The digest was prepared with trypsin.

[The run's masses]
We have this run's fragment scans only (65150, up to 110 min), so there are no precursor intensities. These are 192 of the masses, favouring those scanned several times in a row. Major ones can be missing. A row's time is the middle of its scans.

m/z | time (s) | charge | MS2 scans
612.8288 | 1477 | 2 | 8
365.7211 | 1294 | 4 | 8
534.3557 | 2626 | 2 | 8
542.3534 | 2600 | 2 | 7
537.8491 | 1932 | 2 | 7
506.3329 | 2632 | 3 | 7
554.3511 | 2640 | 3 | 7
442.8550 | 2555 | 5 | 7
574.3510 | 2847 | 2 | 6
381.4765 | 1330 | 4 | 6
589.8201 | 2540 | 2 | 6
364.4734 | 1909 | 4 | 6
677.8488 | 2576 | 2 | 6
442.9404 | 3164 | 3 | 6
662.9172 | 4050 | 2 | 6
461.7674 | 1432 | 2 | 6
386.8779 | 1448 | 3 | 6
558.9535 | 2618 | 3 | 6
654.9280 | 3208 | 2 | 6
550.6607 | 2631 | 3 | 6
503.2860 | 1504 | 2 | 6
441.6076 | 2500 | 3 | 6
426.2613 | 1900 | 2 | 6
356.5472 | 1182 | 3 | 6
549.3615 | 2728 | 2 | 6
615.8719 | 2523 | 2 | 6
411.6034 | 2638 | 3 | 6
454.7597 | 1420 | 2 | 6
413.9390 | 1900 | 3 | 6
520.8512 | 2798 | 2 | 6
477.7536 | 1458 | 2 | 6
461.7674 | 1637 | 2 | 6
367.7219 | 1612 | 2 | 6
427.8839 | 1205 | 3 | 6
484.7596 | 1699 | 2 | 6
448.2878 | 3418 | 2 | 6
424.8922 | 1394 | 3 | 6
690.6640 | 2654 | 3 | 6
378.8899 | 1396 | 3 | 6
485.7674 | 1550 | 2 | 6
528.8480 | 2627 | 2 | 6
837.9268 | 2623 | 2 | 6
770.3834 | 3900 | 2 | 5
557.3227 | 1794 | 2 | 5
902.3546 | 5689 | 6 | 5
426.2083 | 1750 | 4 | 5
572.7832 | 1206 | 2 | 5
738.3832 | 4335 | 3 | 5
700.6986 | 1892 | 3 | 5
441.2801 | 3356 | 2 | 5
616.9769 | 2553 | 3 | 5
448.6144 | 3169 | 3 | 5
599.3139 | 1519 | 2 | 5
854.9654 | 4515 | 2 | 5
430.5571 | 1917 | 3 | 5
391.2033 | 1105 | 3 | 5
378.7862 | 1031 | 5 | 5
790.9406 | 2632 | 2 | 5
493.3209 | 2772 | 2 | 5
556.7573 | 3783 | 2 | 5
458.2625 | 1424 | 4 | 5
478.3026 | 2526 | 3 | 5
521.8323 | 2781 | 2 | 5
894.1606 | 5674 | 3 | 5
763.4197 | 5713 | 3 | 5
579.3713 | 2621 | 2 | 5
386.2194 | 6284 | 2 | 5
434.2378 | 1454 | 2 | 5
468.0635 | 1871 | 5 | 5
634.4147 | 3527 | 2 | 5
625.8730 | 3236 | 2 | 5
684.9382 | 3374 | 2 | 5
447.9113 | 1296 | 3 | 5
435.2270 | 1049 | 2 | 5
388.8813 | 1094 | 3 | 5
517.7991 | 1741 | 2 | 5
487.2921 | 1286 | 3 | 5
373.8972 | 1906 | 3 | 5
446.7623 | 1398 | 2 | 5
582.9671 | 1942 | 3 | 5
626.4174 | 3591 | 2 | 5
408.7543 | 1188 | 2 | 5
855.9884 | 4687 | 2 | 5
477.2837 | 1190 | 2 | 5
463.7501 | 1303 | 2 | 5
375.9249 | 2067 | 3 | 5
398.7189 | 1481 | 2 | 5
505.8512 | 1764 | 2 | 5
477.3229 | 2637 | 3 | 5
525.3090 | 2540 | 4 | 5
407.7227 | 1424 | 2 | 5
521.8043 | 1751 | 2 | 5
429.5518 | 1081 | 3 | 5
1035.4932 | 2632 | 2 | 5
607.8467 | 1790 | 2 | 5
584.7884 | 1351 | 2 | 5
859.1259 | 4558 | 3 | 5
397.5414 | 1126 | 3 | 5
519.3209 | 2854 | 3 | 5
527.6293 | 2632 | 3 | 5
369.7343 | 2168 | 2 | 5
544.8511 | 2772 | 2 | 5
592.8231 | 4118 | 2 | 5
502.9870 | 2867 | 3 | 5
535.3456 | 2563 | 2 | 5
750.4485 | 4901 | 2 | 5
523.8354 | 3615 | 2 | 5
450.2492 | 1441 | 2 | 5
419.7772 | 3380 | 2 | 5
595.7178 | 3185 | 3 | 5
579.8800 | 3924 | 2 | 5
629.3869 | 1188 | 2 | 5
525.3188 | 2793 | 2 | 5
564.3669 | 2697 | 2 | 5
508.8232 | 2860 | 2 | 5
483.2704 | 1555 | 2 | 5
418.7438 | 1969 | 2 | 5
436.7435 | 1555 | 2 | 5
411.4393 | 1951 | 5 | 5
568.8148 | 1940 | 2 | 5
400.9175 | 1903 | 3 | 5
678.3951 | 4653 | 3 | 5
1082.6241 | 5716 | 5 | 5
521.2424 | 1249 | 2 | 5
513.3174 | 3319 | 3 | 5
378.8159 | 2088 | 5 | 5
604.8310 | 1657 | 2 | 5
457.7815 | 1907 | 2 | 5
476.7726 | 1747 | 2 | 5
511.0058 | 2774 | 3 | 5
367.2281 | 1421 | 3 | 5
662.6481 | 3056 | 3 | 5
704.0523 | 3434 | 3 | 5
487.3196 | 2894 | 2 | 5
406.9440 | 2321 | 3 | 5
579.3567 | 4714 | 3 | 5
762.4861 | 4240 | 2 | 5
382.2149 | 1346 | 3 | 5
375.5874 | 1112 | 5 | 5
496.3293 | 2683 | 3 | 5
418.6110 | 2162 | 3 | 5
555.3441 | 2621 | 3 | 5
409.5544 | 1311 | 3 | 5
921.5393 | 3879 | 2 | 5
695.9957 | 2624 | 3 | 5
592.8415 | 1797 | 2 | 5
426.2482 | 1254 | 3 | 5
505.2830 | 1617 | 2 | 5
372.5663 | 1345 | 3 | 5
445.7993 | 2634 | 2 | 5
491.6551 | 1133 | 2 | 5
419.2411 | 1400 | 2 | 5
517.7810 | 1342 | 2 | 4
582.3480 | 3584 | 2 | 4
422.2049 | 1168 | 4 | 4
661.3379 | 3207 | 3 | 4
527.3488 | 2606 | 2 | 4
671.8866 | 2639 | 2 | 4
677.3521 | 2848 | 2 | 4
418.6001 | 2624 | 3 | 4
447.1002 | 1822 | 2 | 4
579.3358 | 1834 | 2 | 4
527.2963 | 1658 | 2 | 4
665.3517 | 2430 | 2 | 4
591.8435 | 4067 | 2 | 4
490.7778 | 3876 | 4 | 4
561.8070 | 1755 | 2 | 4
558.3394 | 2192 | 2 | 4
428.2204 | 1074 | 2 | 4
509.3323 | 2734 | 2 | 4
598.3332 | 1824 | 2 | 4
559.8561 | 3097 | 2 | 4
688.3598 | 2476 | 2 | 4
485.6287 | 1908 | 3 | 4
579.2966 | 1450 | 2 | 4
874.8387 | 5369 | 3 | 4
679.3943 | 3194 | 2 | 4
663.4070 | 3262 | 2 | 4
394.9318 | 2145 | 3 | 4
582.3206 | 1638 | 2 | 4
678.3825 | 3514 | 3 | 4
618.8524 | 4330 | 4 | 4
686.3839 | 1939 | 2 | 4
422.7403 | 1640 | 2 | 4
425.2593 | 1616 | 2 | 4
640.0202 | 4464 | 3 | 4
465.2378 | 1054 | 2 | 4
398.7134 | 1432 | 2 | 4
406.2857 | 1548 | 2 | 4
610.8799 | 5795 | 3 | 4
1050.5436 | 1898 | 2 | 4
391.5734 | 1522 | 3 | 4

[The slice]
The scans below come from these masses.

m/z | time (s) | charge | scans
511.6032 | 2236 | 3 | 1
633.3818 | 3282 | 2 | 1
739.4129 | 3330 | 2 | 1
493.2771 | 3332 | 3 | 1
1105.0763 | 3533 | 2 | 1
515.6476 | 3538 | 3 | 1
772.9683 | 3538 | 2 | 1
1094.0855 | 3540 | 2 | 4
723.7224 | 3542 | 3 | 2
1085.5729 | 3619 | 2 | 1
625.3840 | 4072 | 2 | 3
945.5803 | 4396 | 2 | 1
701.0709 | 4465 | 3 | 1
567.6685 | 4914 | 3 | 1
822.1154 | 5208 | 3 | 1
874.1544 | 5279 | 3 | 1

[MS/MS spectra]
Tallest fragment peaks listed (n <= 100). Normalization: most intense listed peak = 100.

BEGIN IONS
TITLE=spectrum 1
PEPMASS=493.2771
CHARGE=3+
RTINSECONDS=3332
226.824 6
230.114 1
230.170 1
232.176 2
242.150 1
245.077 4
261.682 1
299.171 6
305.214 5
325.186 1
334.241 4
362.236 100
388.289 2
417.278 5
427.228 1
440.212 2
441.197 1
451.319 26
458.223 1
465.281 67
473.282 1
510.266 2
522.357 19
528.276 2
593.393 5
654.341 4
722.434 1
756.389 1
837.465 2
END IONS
Hits:
1. NAIQTLDEAAK(tmtpro) (confidence 0.99)
Matched peaks: 451.319 is y1; 522.357 is y2; 261.682 is y2^2; 593.393 is y3; 722.434 is y4; 837.465 is y5; 299.171 is b3; 427.228 is b4; 528.276 is b5; 756.389 is b7; 510.266 is b5-H2O; 458.223 is internal QTLD; 305.214 is cleaved tag

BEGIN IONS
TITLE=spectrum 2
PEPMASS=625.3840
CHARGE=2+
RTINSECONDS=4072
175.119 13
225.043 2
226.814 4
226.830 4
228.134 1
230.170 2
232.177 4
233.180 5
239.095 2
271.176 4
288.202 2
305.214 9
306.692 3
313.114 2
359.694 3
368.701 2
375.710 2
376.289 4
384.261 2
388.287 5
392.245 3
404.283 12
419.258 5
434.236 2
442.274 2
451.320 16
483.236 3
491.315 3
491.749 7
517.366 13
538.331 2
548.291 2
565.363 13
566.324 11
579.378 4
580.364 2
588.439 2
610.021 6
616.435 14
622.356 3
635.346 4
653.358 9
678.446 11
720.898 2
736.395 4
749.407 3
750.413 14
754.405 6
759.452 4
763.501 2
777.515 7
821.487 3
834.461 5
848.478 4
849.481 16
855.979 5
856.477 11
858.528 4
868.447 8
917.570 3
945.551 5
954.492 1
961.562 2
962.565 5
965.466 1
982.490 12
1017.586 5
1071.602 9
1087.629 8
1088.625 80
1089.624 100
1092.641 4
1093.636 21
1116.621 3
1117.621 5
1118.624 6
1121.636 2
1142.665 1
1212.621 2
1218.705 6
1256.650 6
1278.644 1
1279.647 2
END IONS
Hits:
1. (tmtpro)-SVMAGVIIR (confidence 0.90)
Matched peaks: 175.119 is y1; 288.202 is y2; 759.452 is y7; 858.528 is y8; 392.245 is b1; 491.315 is b2; 622.356 is b3; 750.413 is b5; 849.481 is b6; 962.565 is b7; 271.176 is y2-NH3; 384.261 is y3-NH3; 821.487 is a6; 305.214 is cleaved tag

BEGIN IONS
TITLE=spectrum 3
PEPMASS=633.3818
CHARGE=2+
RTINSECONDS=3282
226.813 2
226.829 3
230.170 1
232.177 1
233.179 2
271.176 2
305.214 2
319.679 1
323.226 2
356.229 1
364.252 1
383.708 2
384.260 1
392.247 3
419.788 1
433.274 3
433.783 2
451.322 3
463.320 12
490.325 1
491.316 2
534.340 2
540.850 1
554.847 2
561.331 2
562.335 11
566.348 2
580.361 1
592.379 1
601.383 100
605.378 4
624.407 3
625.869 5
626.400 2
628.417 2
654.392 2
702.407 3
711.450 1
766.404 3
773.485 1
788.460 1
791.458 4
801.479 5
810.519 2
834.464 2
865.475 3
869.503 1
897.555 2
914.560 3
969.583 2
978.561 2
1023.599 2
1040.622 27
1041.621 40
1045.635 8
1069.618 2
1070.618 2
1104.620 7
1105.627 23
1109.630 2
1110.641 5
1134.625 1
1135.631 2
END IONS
Relative to scan 2, the neutral mass is about 16.00 Da heavier. The peaks in common include scan 2's b1 and b2. Shifted by that mass: that scan's b5 to 766.404, b6 to 865.475, b7 to 978.561.
Hits:
1. (tmtpro)-SVM(ox)AGVIIR (confidence 0.90)
Matched peaks: 628.417 is y6; 392.247 is b1; 491.316 is b2; 766.404 is b5; 865.475 is b6; 978.561 is b7; 271.176 is y2-NH3; 384.260 is y3-NH3; 711.450 is y7-CH4SO; 810.519 is y8-CH4SO; 702.407 is b5-CH4SO; 801.479 is b6-CH4SO; 914.560 is b7-CH4SO; 364.252 is a1; 463.320 is a2; 601.383 is precursor-CH4SO^2; 305.214 is cleaved tag

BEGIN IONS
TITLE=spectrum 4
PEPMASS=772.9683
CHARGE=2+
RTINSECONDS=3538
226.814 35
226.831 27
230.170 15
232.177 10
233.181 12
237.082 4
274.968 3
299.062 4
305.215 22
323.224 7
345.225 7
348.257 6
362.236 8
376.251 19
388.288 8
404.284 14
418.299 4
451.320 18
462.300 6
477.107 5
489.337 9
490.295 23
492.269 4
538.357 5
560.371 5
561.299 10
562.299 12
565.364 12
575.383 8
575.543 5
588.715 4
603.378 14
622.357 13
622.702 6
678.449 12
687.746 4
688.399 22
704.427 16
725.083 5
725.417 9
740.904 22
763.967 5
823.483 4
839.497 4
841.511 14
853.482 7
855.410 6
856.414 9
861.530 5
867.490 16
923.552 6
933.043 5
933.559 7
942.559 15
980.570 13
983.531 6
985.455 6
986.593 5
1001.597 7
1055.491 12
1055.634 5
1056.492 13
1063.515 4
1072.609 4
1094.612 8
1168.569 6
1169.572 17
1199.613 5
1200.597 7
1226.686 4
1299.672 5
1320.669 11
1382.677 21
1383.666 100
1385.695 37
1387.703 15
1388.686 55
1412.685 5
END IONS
Hits:
1. (tmtpro)-GQITYLNK(tmtpro) (confidence 0.99)
Matched peaks: 451.320 is y1; 565.364 is y2; 678.449 is y3; 841.511 is y4; 942.559 is y5; 1055.634 is y6; 362.236 is b1; 490.295 is b2; 603.378 is b3; 704.427 is b4; 867.490 is b5; 980.570 is b6; 1094.612 is b7; 462.300 is a2; 575.383 is a3; 839.497 is a5; 763.967 is precursor-H2O^2; 305.215 is cleaved tag

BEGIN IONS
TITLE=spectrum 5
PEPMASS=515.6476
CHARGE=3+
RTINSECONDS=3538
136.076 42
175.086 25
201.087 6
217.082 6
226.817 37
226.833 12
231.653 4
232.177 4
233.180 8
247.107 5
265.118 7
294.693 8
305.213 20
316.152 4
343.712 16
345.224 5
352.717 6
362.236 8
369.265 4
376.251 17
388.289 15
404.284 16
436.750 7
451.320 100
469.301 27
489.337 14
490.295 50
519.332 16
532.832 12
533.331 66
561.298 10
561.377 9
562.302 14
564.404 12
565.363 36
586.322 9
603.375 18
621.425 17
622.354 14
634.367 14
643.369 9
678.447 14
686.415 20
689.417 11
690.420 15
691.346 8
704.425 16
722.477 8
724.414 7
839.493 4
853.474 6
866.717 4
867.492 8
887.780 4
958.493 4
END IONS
The same neutral mass as scan 4, at another charge and at about the same time. The peaks in common include scan 4's b1, b2, b3, b4, b5, y1, y2 and y3.
Hits:
1. (tmtpro)-GQITYLNK(tmtpro) (confidence 0.99)
Matched peaks: 451.320 is y1; 565.363 is y2; 678.447 is y3; 362.236 is b1; 490.295 is b2; 603.375 is b3; 704.425 is b4; 867.492 is b5; 686.415 is b4-H2O; 839.493 is a5; 136.076 is Y immonium; 305.213 is cleaved tag

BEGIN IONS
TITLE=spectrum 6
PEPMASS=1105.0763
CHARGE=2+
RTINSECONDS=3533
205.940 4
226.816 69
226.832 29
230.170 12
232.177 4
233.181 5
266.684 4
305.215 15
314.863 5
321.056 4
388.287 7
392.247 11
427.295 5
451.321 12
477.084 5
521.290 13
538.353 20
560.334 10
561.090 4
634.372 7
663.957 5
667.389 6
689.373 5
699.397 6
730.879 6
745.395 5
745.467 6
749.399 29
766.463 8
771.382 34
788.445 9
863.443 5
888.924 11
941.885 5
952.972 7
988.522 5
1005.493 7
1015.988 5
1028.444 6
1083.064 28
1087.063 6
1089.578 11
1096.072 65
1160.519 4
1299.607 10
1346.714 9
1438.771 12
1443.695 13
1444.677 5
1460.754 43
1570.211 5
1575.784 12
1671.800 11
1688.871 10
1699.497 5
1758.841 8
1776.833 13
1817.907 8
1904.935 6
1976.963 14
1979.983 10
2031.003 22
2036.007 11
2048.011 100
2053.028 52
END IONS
Hits:
1. (tmtpro)-SELDNGTVTAEVESK(tmtpro) with a sodium ion in place of a proton (+21.982 Da); the site is not settled (confidence 0.90)
Matched peaks: 451.321 is y1; 538.353 is y2; 667.389 is y3; 766.463 is y4; 988.522 is y6; 1089.578 is y7; 1346.714 is y10; 1460.754 is y11; 730.879 is y11^2; 1575.784 is y12; 1688.871 is y13; 1817.907 is y14; 392.247 is b1; 521.290 is b2; 634.372 is b3; 749.399 is b4; 863.443 is b5; 1443.695 is b11; 1671.800 is b13; 1758.841 is b14; 1096.072 is precursor-H2O^2; 305.215 is cleaved tag

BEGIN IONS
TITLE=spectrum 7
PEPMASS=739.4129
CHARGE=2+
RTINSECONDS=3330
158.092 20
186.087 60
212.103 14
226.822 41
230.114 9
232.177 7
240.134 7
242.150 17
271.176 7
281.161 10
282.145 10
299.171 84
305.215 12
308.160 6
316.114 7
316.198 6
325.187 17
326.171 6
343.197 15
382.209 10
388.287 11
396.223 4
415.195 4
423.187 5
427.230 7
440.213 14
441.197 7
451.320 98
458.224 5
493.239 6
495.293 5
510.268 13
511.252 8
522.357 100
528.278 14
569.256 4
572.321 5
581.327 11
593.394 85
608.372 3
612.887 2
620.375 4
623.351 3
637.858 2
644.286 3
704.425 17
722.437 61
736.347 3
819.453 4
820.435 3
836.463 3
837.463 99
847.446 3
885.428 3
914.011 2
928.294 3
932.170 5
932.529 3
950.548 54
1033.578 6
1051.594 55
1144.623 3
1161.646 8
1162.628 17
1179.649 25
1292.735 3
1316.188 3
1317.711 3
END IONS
The same neutral mass as scan 1, at another charge and at about the same time. The peaks in common include that scan's b3, b4, b5, y1, y2, y3, y4 and y5.
Hits:
1. NAIQTLDEAAK(tmtpro) (confidence 0.99)
Matched peaks: 451.320 is y1; 522.357 is y2; 593.394 is y3; 722.437 is y4; 837.463 is y5; 950.548 is y6; 1051.594 is y7; 1179.649 is y8; 1292.735 is y9; 186.087 is b2; 299.171 is b3; 427.230 is b4; 528.278 is b5; 885.428 is b8; 704.425 is y4-H2O; 819.453 is y5-H2O; 820.435 is y5-NH3; 932.529 is y6-H2O; 1033.578 is y7-H2O; 1161.646 is y8-H2O; 1162.628 is y8-NH3; 581.327 is y8-H2O^2; 281.161 is b3-H2O; 282.145 is b3-NH3; 510.268 is b5-H2O; 511.252 is b5-NH3; 623.351 is b6-H2O; 158.092 is a2; 271.176 is a3; 212.103 is internal QT-H2O; 230.114 is internal QT; 242.150 is internal IQ; 316.114 is internal DEA; 325.187 is internal IQT-H2O; 343.197 is internal IQT; 458.224 is internal QTLD; 305.215 is cleaved tag

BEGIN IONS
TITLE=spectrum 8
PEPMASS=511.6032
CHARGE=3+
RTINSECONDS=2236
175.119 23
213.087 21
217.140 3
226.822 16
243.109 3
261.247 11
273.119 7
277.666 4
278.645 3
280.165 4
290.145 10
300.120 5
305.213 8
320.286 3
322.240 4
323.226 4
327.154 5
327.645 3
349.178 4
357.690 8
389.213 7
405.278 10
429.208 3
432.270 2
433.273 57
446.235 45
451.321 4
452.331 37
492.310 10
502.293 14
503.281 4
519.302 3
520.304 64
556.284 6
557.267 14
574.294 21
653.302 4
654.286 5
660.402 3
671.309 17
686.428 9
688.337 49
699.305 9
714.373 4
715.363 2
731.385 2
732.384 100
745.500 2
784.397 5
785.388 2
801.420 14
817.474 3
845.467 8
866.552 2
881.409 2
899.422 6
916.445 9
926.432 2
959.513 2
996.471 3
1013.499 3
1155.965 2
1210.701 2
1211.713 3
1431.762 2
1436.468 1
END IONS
Hits:
1. (tmtpro)-QSPDINQGVDR (confidence 0.99)
Matched peaks: 175.119 is y1; 290.145 is y2; 389.213 is y3; 446.235 is y4; 574.294 is y5; 688.337 is y6; 801.420 is y7; 916.445 is y8; 1013.499 is y9; 433.273 is b1; 520.304 is b2; 732.384 is b4; 845.467 is b5; 959.513 is b6; 273.119 is y2-NH3; 429.208 is y4-NH3; 556.284 is y5-H2O; 557.267 is y5-NH3; 278.645 is y5-H2O^2; 671.309 is y6-NH3; 784.397 is y7-NH3; 899.422 is y8-NH3; 996.471 is y9-NH3; 502.293 is b2-H2O; 503.281 is b2-NH3; 714.373 is b4-H2O; 715.363 is b4-NH3; 405.278 is a1; 492.310 is a2; 817.474 is a5; 213.087 is internal PD; 243.109 is internal NQ; 300.120 is internal SPD; 305.213 is cleaved tag

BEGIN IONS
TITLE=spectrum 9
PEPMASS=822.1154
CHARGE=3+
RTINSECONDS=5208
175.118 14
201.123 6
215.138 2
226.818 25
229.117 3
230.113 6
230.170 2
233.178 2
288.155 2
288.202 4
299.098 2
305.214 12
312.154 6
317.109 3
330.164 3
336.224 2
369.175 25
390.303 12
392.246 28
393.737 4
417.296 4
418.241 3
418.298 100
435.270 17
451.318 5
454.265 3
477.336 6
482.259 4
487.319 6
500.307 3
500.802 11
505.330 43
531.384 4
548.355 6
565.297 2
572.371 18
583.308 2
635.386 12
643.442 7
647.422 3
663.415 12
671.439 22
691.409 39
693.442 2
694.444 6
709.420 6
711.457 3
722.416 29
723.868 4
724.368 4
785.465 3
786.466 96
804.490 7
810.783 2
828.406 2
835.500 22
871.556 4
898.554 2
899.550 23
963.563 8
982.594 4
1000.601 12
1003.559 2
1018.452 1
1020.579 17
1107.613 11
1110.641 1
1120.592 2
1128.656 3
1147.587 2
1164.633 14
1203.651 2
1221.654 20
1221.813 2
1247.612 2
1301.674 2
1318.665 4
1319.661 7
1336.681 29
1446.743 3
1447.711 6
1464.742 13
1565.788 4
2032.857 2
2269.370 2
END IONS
Hits:
1. (tmtpro)-LPGVDITQN(deam)GGSGQLSSIFIR (confidence 0.90)
Matched peaks: 175.118 is y1; 288.202 is y2; 435.270 is y3; 548.355 is y4; 635.386 is y5; 722.416 is y6; 835.500 is y7; 963.563 is y8; 1020.579 is y9; 1107.613 is y10; 1164.633 is y11; 1221.654 is y12; 1336.681 is y13; 1464.742 is y14; 1565.788 is y15; 418.298 is b1; 572.371 is b3; 671.439 is b4; 786.466 is b5; 899.550 is b6; 1000.601 is b7; 1128.656 is b8; 418.241 is y3-NH3; 1003.559 is y9-NH3; 1203.651 is y12-H2O; 1318.665 is y13-H2O; 1319.661 is y13-NH3; 1447.711 is y14-NH3; 723.868 is y14-H2O^2; 982.594 is b7-H2O; 1110.641 is b8-H2O; 390.303 is a1; 643.442 is a4; 871.556 is a6; 201.123 is internal LS; 215.138 is internal IT; 229.117 is internal DI; 230.113 is internal TQ; 288.155 is internal LSS; 312.154 is internal DIT-H2O; 317.109 is internal N(deam)GGS; 330.164 is internal DIT; 369.175 is internal PGVD; 482.259 is internal PGVDI; 583.308 is internal PGVDIT; 305.214 is cleaved tag; 724.368 is y14-H2O^2 13C

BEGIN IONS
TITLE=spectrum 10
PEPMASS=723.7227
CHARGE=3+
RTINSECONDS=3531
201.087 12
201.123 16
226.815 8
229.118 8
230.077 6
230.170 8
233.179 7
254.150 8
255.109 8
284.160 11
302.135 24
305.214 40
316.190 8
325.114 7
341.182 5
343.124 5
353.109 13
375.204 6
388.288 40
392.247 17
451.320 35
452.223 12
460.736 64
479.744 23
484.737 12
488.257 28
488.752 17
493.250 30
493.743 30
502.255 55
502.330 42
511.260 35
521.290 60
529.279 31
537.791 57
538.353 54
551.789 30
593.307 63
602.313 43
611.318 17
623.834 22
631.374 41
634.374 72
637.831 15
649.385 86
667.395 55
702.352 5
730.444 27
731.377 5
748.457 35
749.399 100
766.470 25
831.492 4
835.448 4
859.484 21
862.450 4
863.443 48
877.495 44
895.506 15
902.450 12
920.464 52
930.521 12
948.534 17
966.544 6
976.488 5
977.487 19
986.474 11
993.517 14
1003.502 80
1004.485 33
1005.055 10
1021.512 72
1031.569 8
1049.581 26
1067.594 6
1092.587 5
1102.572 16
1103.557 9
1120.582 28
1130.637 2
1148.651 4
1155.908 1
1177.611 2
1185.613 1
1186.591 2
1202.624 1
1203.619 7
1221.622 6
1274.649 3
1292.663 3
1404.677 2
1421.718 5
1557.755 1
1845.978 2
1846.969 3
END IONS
Hits:
1. (tmtpro)-SELDNGTVT(-h2o)AEVESK(tmtpro) (confidence 0.45)
2. (tmtpro)-SELDNGTVTAEVE(-h2o)SK(tmtpro) (confidence 0.20)
3. (tmtpro)-SELDNGTVTAE(-h2o)VESK(tmtpro) (confidence 0.15)
The site of the modification is ambiguous.
Matched peaks, assuming the first: 451.320 is y1; 538.353 is y2; 667.395 is y3; 766.470 is y4; 895.506 is y5; 966.544 is y6; 1049.581 is y7; 1148.651 is y8; 593.307 is y14^3; 392.247 is b1; 521.290 is b2; 634.374 is b3; 749.399 is b4; 863.443 is b5; 920.464 is b6; 1021.512 is b7; 1120.582 is b8; 1203.619 is b9; 1274.649 is b10; 649.385 is y3-H2O; 748.457 is y4-H2O; 877.495 is y5-H2O; 948.534 is y6-H2O; 1031.569 is y7-H2O; 1130.637 is y8-H2O; 902.450 is b6-H2O; 1003.502 is b7-H2O; 1004.485 is b7-NH3; 1102.572 is b8-H2O; 1103.557 is b8-NH3; 1185.613 is b9-H2O; 1186.591 is b9-NH3; 835.448 is a5; 993.517 is a7; 1092.587 is a8; 201.087 is internal AE; 201.123 is internal TV; 229.118 is internal LD; 230.077 is internal DN; 254.150 is internal VT(-h2o)A; 284.160 is internal TVT(-h2o); 341.182 is internal GTVT(-h2o); 305.214 is cleaved tag

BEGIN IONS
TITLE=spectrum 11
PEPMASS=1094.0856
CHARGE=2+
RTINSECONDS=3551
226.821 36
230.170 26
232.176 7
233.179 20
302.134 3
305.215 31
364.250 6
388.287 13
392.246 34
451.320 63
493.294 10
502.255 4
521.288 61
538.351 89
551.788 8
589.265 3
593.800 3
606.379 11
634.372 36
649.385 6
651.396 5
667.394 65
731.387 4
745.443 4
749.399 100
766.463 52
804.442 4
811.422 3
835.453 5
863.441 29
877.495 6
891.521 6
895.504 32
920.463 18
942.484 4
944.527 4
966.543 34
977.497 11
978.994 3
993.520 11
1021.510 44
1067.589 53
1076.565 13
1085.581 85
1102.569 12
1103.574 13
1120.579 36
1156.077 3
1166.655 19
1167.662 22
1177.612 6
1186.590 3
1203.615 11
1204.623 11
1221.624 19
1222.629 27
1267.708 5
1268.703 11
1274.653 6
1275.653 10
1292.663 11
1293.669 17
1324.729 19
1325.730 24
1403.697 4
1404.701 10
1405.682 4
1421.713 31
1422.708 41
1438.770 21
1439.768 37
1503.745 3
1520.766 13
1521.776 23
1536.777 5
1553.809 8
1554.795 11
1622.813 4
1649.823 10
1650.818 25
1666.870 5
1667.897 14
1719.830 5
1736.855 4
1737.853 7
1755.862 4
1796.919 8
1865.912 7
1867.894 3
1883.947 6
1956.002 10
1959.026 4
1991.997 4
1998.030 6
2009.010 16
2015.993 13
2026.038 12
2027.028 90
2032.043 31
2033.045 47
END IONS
Relative to scan 6, this peptide measures about 21.98 Da lighter. Shared peaks include scan 6's b2, b3, b4, b5, y1, y2, y3 and y4. Moved by the same mass: that scan's b11 to 1421.713, b13 to 1649.823, b14 to 1736.855, y6 to 966.543, y7 to 1067.589.
Hits:
1. (tmtpro)-SELDNGTVTAEVESK(tmtpro) (confidence 0.99)
Matched peaks: 451.320 is y1; 538.351 is y2; 667.394 is y3; 766.463 is y4; 895.504 is y5; 966.543 is y6; 1067.589 is y7; 1166.655 is y8; 1267.708 is y9; 1324.729 is y10; 1438.770 is y11; 1553.809 is y12; 1666.870 is y13; 392.246 is b1; 521.288 is b2; 634.372 is b3; 749.399 is b4; 863.441 is b5; 920.463 is b6; 1021.510 is b7; 1120.579 is b8; 1221.624 is b9; 1292.663 is b10; 1421.713 is b11; 1520.766 is b12; 1649.823 is b13; 1736.855 is b14; 649.385 is y3-H2O; 877.495 is y5-H2O; 1536.777 is y12-NH3; 731.387 is b4-H2O; 1102.569 is b8-H2O; 1203.615 is b9-H2O; 1274.653 is b10-H2O; 1403.697 is b11-H2O; 1503.745 is b12-NH3; 1719.830 is b14-NH3; 364.250 is a1; 493.294 is a2; 606.379 is a3; 835.453 is a5; 993.520 is a7; 1085.581 is precursor-NH3^2; 302.134 is internal TAE; 305.215 is cleaved tag; 1103.574 is b8-H2O 13C; 1167.662 is y8 13C; 1204.623 is b9-H2O 13C; 1222.629 is b9 13C; 1293.669 is b10 13C; 1325.730 is y10 13C; 1422.708 is b11 13C; 1521.776 is b12 13C; 1737.853 is b14 13C

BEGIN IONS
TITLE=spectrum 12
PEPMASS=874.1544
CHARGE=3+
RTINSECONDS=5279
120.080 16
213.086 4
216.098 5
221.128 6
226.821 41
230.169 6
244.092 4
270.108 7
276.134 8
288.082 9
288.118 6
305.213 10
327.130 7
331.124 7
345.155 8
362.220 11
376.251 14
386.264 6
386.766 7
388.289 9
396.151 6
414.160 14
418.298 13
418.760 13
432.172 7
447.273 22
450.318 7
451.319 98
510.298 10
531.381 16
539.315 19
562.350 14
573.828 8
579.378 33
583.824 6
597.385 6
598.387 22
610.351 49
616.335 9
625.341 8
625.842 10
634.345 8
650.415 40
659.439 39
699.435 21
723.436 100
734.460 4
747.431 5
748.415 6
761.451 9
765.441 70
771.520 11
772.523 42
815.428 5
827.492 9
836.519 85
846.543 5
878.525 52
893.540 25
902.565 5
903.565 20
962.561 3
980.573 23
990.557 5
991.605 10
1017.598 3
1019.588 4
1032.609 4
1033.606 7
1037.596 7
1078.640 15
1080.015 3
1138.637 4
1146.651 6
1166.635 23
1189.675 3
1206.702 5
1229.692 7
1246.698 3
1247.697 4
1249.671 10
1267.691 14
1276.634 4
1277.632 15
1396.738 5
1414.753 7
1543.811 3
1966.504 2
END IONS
Hits:
1. (tmtpro)-AYALIGSGETFQSLIDAQK(tmtpro) (confidence 0.99)
Matched peaks: 451.319 is y1; 579.378 is y2; 650.415 is y3; 765.441 is y4; 878.525 is y5; 991.605 is y6; 1078.640 is y7; 1206.702 is y8; 376.251 is b1; 539.315 is b2; 610.351 is b3; 723.436 is b4; 836.519 is b5; 893.540 is b6; 980.573 is b7; 1037.596 is b8; 1166.635 is b9; 1267.691 is b10; 1414.753 is b11; 562.350 is y2-NH3; 747.431 is y4-H2O; 748.415 is y4-NH3; 1189.675 is y8-NH3; 962.561 is b7-H2O; 1019.588 is b8-H2O; 1249.671 is b10-H2O; 1396.738 is b11-H2O; 1138.637 is a9; 216.098 is internal QS; 270.108 is internal GET-H2O; 276.134 is internal FQ; 288.118 is internal GET; 331.124 is internal GSGE; 120.080 is F immonium; 305.213 is cleaved tag
Likely interfering peptide: (tmtpro)-LIQLMNETVDGDYQTFK(tmtpro) (3+), giving 531.381 is b2; 598.387 is y2; 659.439 is b3; 699.435 is y3; 772.523 is b4; 827.492 is y4; 903.565 is b5; 990.557 is y5; 1146.651 is b7; 1247.697 is b8; 1277.632 is y8

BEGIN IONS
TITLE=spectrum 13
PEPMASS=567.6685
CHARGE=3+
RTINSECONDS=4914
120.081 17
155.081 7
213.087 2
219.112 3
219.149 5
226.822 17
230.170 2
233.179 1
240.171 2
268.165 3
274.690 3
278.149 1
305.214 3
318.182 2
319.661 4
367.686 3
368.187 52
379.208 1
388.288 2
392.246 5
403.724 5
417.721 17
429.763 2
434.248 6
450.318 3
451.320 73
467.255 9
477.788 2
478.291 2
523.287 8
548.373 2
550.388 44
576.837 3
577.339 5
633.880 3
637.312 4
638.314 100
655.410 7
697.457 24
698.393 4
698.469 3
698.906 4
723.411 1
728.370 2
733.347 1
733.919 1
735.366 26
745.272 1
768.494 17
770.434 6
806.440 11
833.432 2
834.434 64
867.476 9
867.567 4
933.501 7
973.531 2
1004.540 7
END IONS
Hits:
1. (tmtpro)-SMDPVVAFVK(tmtpro) (confidence 0.99)
Matched peaks: 451.320 is y1; 550.388 is y2; 697.457 is y3; 768.494 is y4; 867.567 is y5; 392.246 is b1; 523.287 is b2; 638.314 is b3; 735.366 is b4; 834.434 is b5; 933.501 is b6; 1004.540 is b7; 806.440 is a5; 213.087 is internal DP; 219.112 is internal AF; 318.182 is internal VAF; 120.081 is F immonium; 305.214 is cleaved tag

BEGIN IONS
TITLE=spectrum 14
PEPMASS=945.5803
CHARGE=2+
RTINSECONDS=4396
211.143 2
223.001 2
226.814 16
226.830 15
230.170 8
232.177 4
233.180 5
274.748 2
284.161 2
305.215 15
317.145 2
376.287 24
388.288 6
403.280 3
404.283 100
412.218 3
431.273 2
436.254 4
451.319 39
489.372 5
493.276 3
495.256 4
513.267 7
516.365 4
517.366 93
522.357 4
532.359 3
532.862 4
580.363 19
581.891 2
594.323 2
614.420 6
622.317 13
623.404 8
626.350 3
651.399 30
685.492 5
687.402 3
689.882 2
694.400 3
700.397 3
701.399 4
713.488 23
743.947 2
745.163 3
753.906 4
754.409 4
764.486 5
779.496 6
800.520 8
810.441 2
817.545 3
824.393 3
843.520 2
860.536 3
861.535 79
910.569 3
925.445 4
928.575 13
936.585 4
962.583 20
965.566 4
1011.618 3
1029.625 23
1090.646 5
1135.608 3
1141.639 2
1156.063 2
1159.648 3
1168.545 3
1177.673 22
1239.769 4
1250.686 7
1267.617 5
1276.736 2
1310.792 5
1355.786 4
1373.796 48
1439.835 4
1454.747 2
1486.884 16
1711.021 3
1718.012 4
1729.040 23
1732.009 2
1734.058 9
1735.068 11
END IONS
Hits:
1. (tmtpro)-VLPVSQTPLAEK(tmtpro) (confidence 0.99)
Matched peaks: 451.319 is y1; 580.363 is y2; 651.399 is y3; 764.486 is y4; 861.535 is y5; 962.583 is y6; 1090.646 is y7; 1177.673 is y8; 1276.736 is y9; 1373.796 is y10; 687.402 is y10^2; 1486.884 is y11; 743.947 is y11^2; 404.283 is b1; 517.366 is b2; 614.420 is b3; 713.488 is b4; 800.520 is b5; 928.575 is b6; 1029.625 is b7; 1239.769 is b9; 1310.792 is b10; 1439.835 is b11; 843.520 is y5-H2O; 1355.786 is y10-H2O; 910.569 is b6-H2O; 1011.618 is b7-H2O; 376.287 is a1; 489.372 is a2; 685.492 is a4; 211.143 is internal LP; 284.161 is internal PVS; 317.145 is internal SQT; 412.218 is internal PVSQ; 513.267 is internal PVSQT; 305.215 is cleaved tag

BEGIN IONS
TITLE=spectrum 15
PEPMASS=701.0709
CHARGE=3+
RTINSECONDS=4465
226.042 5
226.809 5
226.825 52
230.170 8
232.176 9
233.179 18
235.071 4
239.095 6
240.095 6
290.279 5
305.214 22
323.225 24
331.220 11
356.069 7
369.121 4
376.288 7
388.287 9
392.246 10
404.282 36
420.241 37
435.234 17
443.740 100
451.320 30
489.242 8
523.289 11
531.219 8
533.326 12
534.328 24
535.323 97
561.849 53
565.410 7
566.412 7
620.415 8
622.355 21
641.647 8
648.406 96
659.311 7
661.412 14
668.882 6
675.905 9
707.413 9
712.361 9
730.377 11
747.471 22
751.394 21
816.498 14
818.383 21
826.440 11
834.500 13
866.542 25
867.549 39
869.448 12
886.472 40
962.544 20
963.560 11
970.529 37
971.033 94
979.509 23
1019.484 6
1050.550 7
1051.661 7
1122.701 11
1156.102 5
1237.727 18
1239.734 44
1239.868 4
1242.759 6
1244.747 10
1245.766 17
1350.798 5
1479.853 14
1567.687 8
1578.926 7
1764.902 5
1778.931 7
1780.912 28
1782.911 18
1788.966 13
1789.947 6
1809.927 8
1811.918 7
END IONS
Hits:
1. (tmtpro)-SMVELDALAK(tmtpro)PYR (confidence 0.99)
Matched peaks: 435.234 is y3; 867.549 is y4; 1051.661 is y6; 1122.701 is y7; 561.849 is y7^2; 1237.727 is y8; 1350.798 is y9; 675.905 is y9^2; 1479.853 is y10; 1578.926 is y11; 392.246 is b1; 523.289 is b2; 622.355 is b3; 751.394 is b4; 979.509 is b6; 1050.550 is b7; 305.214 is cleaved tag

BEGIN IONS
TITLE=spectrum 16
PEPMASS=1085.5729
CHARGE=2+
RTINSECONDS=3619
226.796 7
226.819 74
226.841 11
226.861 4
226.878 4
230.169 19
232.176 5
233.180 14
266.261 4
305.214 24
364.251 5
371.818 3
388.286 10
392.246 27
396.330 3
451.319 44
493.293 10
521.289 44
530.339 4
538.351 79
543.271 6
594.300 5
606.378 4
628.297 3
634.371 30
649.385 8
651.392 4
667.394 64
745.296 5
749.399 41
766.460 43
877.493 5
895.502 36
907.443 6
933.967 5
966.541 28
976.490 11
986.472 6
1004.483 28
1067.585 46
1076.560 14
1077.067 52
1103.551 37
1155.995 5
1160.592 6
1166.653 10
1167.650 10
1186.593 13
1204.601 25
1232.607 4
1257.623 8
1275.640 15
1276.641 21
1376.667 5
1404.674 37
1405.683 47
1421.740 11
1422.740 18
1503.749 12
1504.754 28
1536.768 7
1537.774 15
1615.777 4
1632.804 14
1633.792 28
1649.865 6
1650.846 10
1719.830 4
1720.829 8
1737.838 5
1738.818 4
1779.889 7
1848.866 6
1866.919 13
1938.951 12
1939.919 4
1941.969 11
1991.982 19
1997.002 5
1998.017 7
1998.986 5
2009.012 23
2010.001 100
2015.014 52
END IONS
Against scan 11, the neutral mass is about 17.03 Da lighter. Recurring here: scan 11's y1, y2, y3, y4, y5, y6, y7 and y8. Moved by the same mass: scan 11's b7 to 1004.483, b8 to 1103.551, b9 to 1204.601, b10 to 1275.640, b11 to 1404.674.
Hits:
1. (tmtpro)-SELDN(-nh3)GTVTAEVESK(tmtpro) (confidence 0.70)
Matched peaks: 451.319 is y1; 538.351 is y2; 667.394 is y3; 766.460 is y4; 895.502 is y5; 966.541 is y6; 1067.585 is y7; 1166.653 is y8; 1421.740 is y11; 1536.768 is y12; 1649.865 is y13; 392.246 is b1; 521.289 is b2; 634.371 is b3; 749.399 is b4; 1004.483 is b7; 1103.551 is b8; 1204.601 is b9; 1275.640 is b10; 1404.674 is b11; 1503.749 is b12; 1632.804 is b13; 1719.830 is b14; 649.385 is y3-H2O; 877.493 is y5-H2O; 986.472 is b7-H2O; 1186.593 is b9-H2O; 1257.623 is b10-H2O; 1615.777 is b13-NH3; 364.251 is a1; 493.293 is a2; 606.378 is a3; 976.490 is a7; 1076.560 is precursor-H2O^2; 1077.067 is precursor-NH3^2; 305.214 is cleaved tag; 1167.650 is y8 13C; 1276.641 is b10 13C; 1405.683 is b11 13C; 1422.740 is y11 13C; 1720.829 is b14 13C

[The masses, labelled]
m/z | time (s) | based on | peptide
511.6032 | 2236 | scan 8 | (tmtpro)-QSPDINQGVDR
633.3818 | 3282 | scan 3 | (tmtpro)-SVM(ox)AGVIIR
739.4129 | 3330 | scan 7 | NAIQTLDEAAK(tmtpro)
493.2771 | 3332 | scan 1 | NAIQTLDEAAK(tmtpro)
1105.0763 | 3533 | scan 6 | (tmtpro)-SELDNGTVTAEVESK(tmtpro), carrying a sodium ion in place of a proton (+21.982 Da) at an undetermined site
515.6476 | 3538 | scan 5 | (tmtpro)-GQITYLNK(tmtpro)
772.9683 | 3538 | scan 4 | (tmtpro)-GQITYLNK(tmtpro)
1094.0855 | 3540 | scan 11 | (tmtpro)-SELDNGTVTAEVESK(tmtpro)
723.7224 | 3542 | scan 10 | (tmtpro)-SELDNGTVT(-h2o)AEVESK(tmtpro) (site uncertain)
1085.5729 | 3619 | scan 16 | (tmtpro)-SELDN(-nh3)GTVTAEVESK(tmtpro) (uncertain)
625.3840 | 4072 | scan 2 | (tmtpro)-SVMAGVIIR
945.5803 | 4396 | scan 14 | (tmtpro)-VLPVSQTPLAEK(tmtpro)
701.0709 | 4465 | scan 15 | (tmtpro)-SMVELDALAK(tmtpro)PYR
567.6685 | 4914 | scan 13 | (tmtpro)-SMDPVVAFVK(tmtpro)
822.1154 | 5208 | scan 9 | (tmtpro)-LPGVDITQN(deam)GGSGQLSSIFIR
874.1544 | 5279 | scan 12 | (tmtpro)-AYALIGSGETFQSLIDAQK(tmtpro)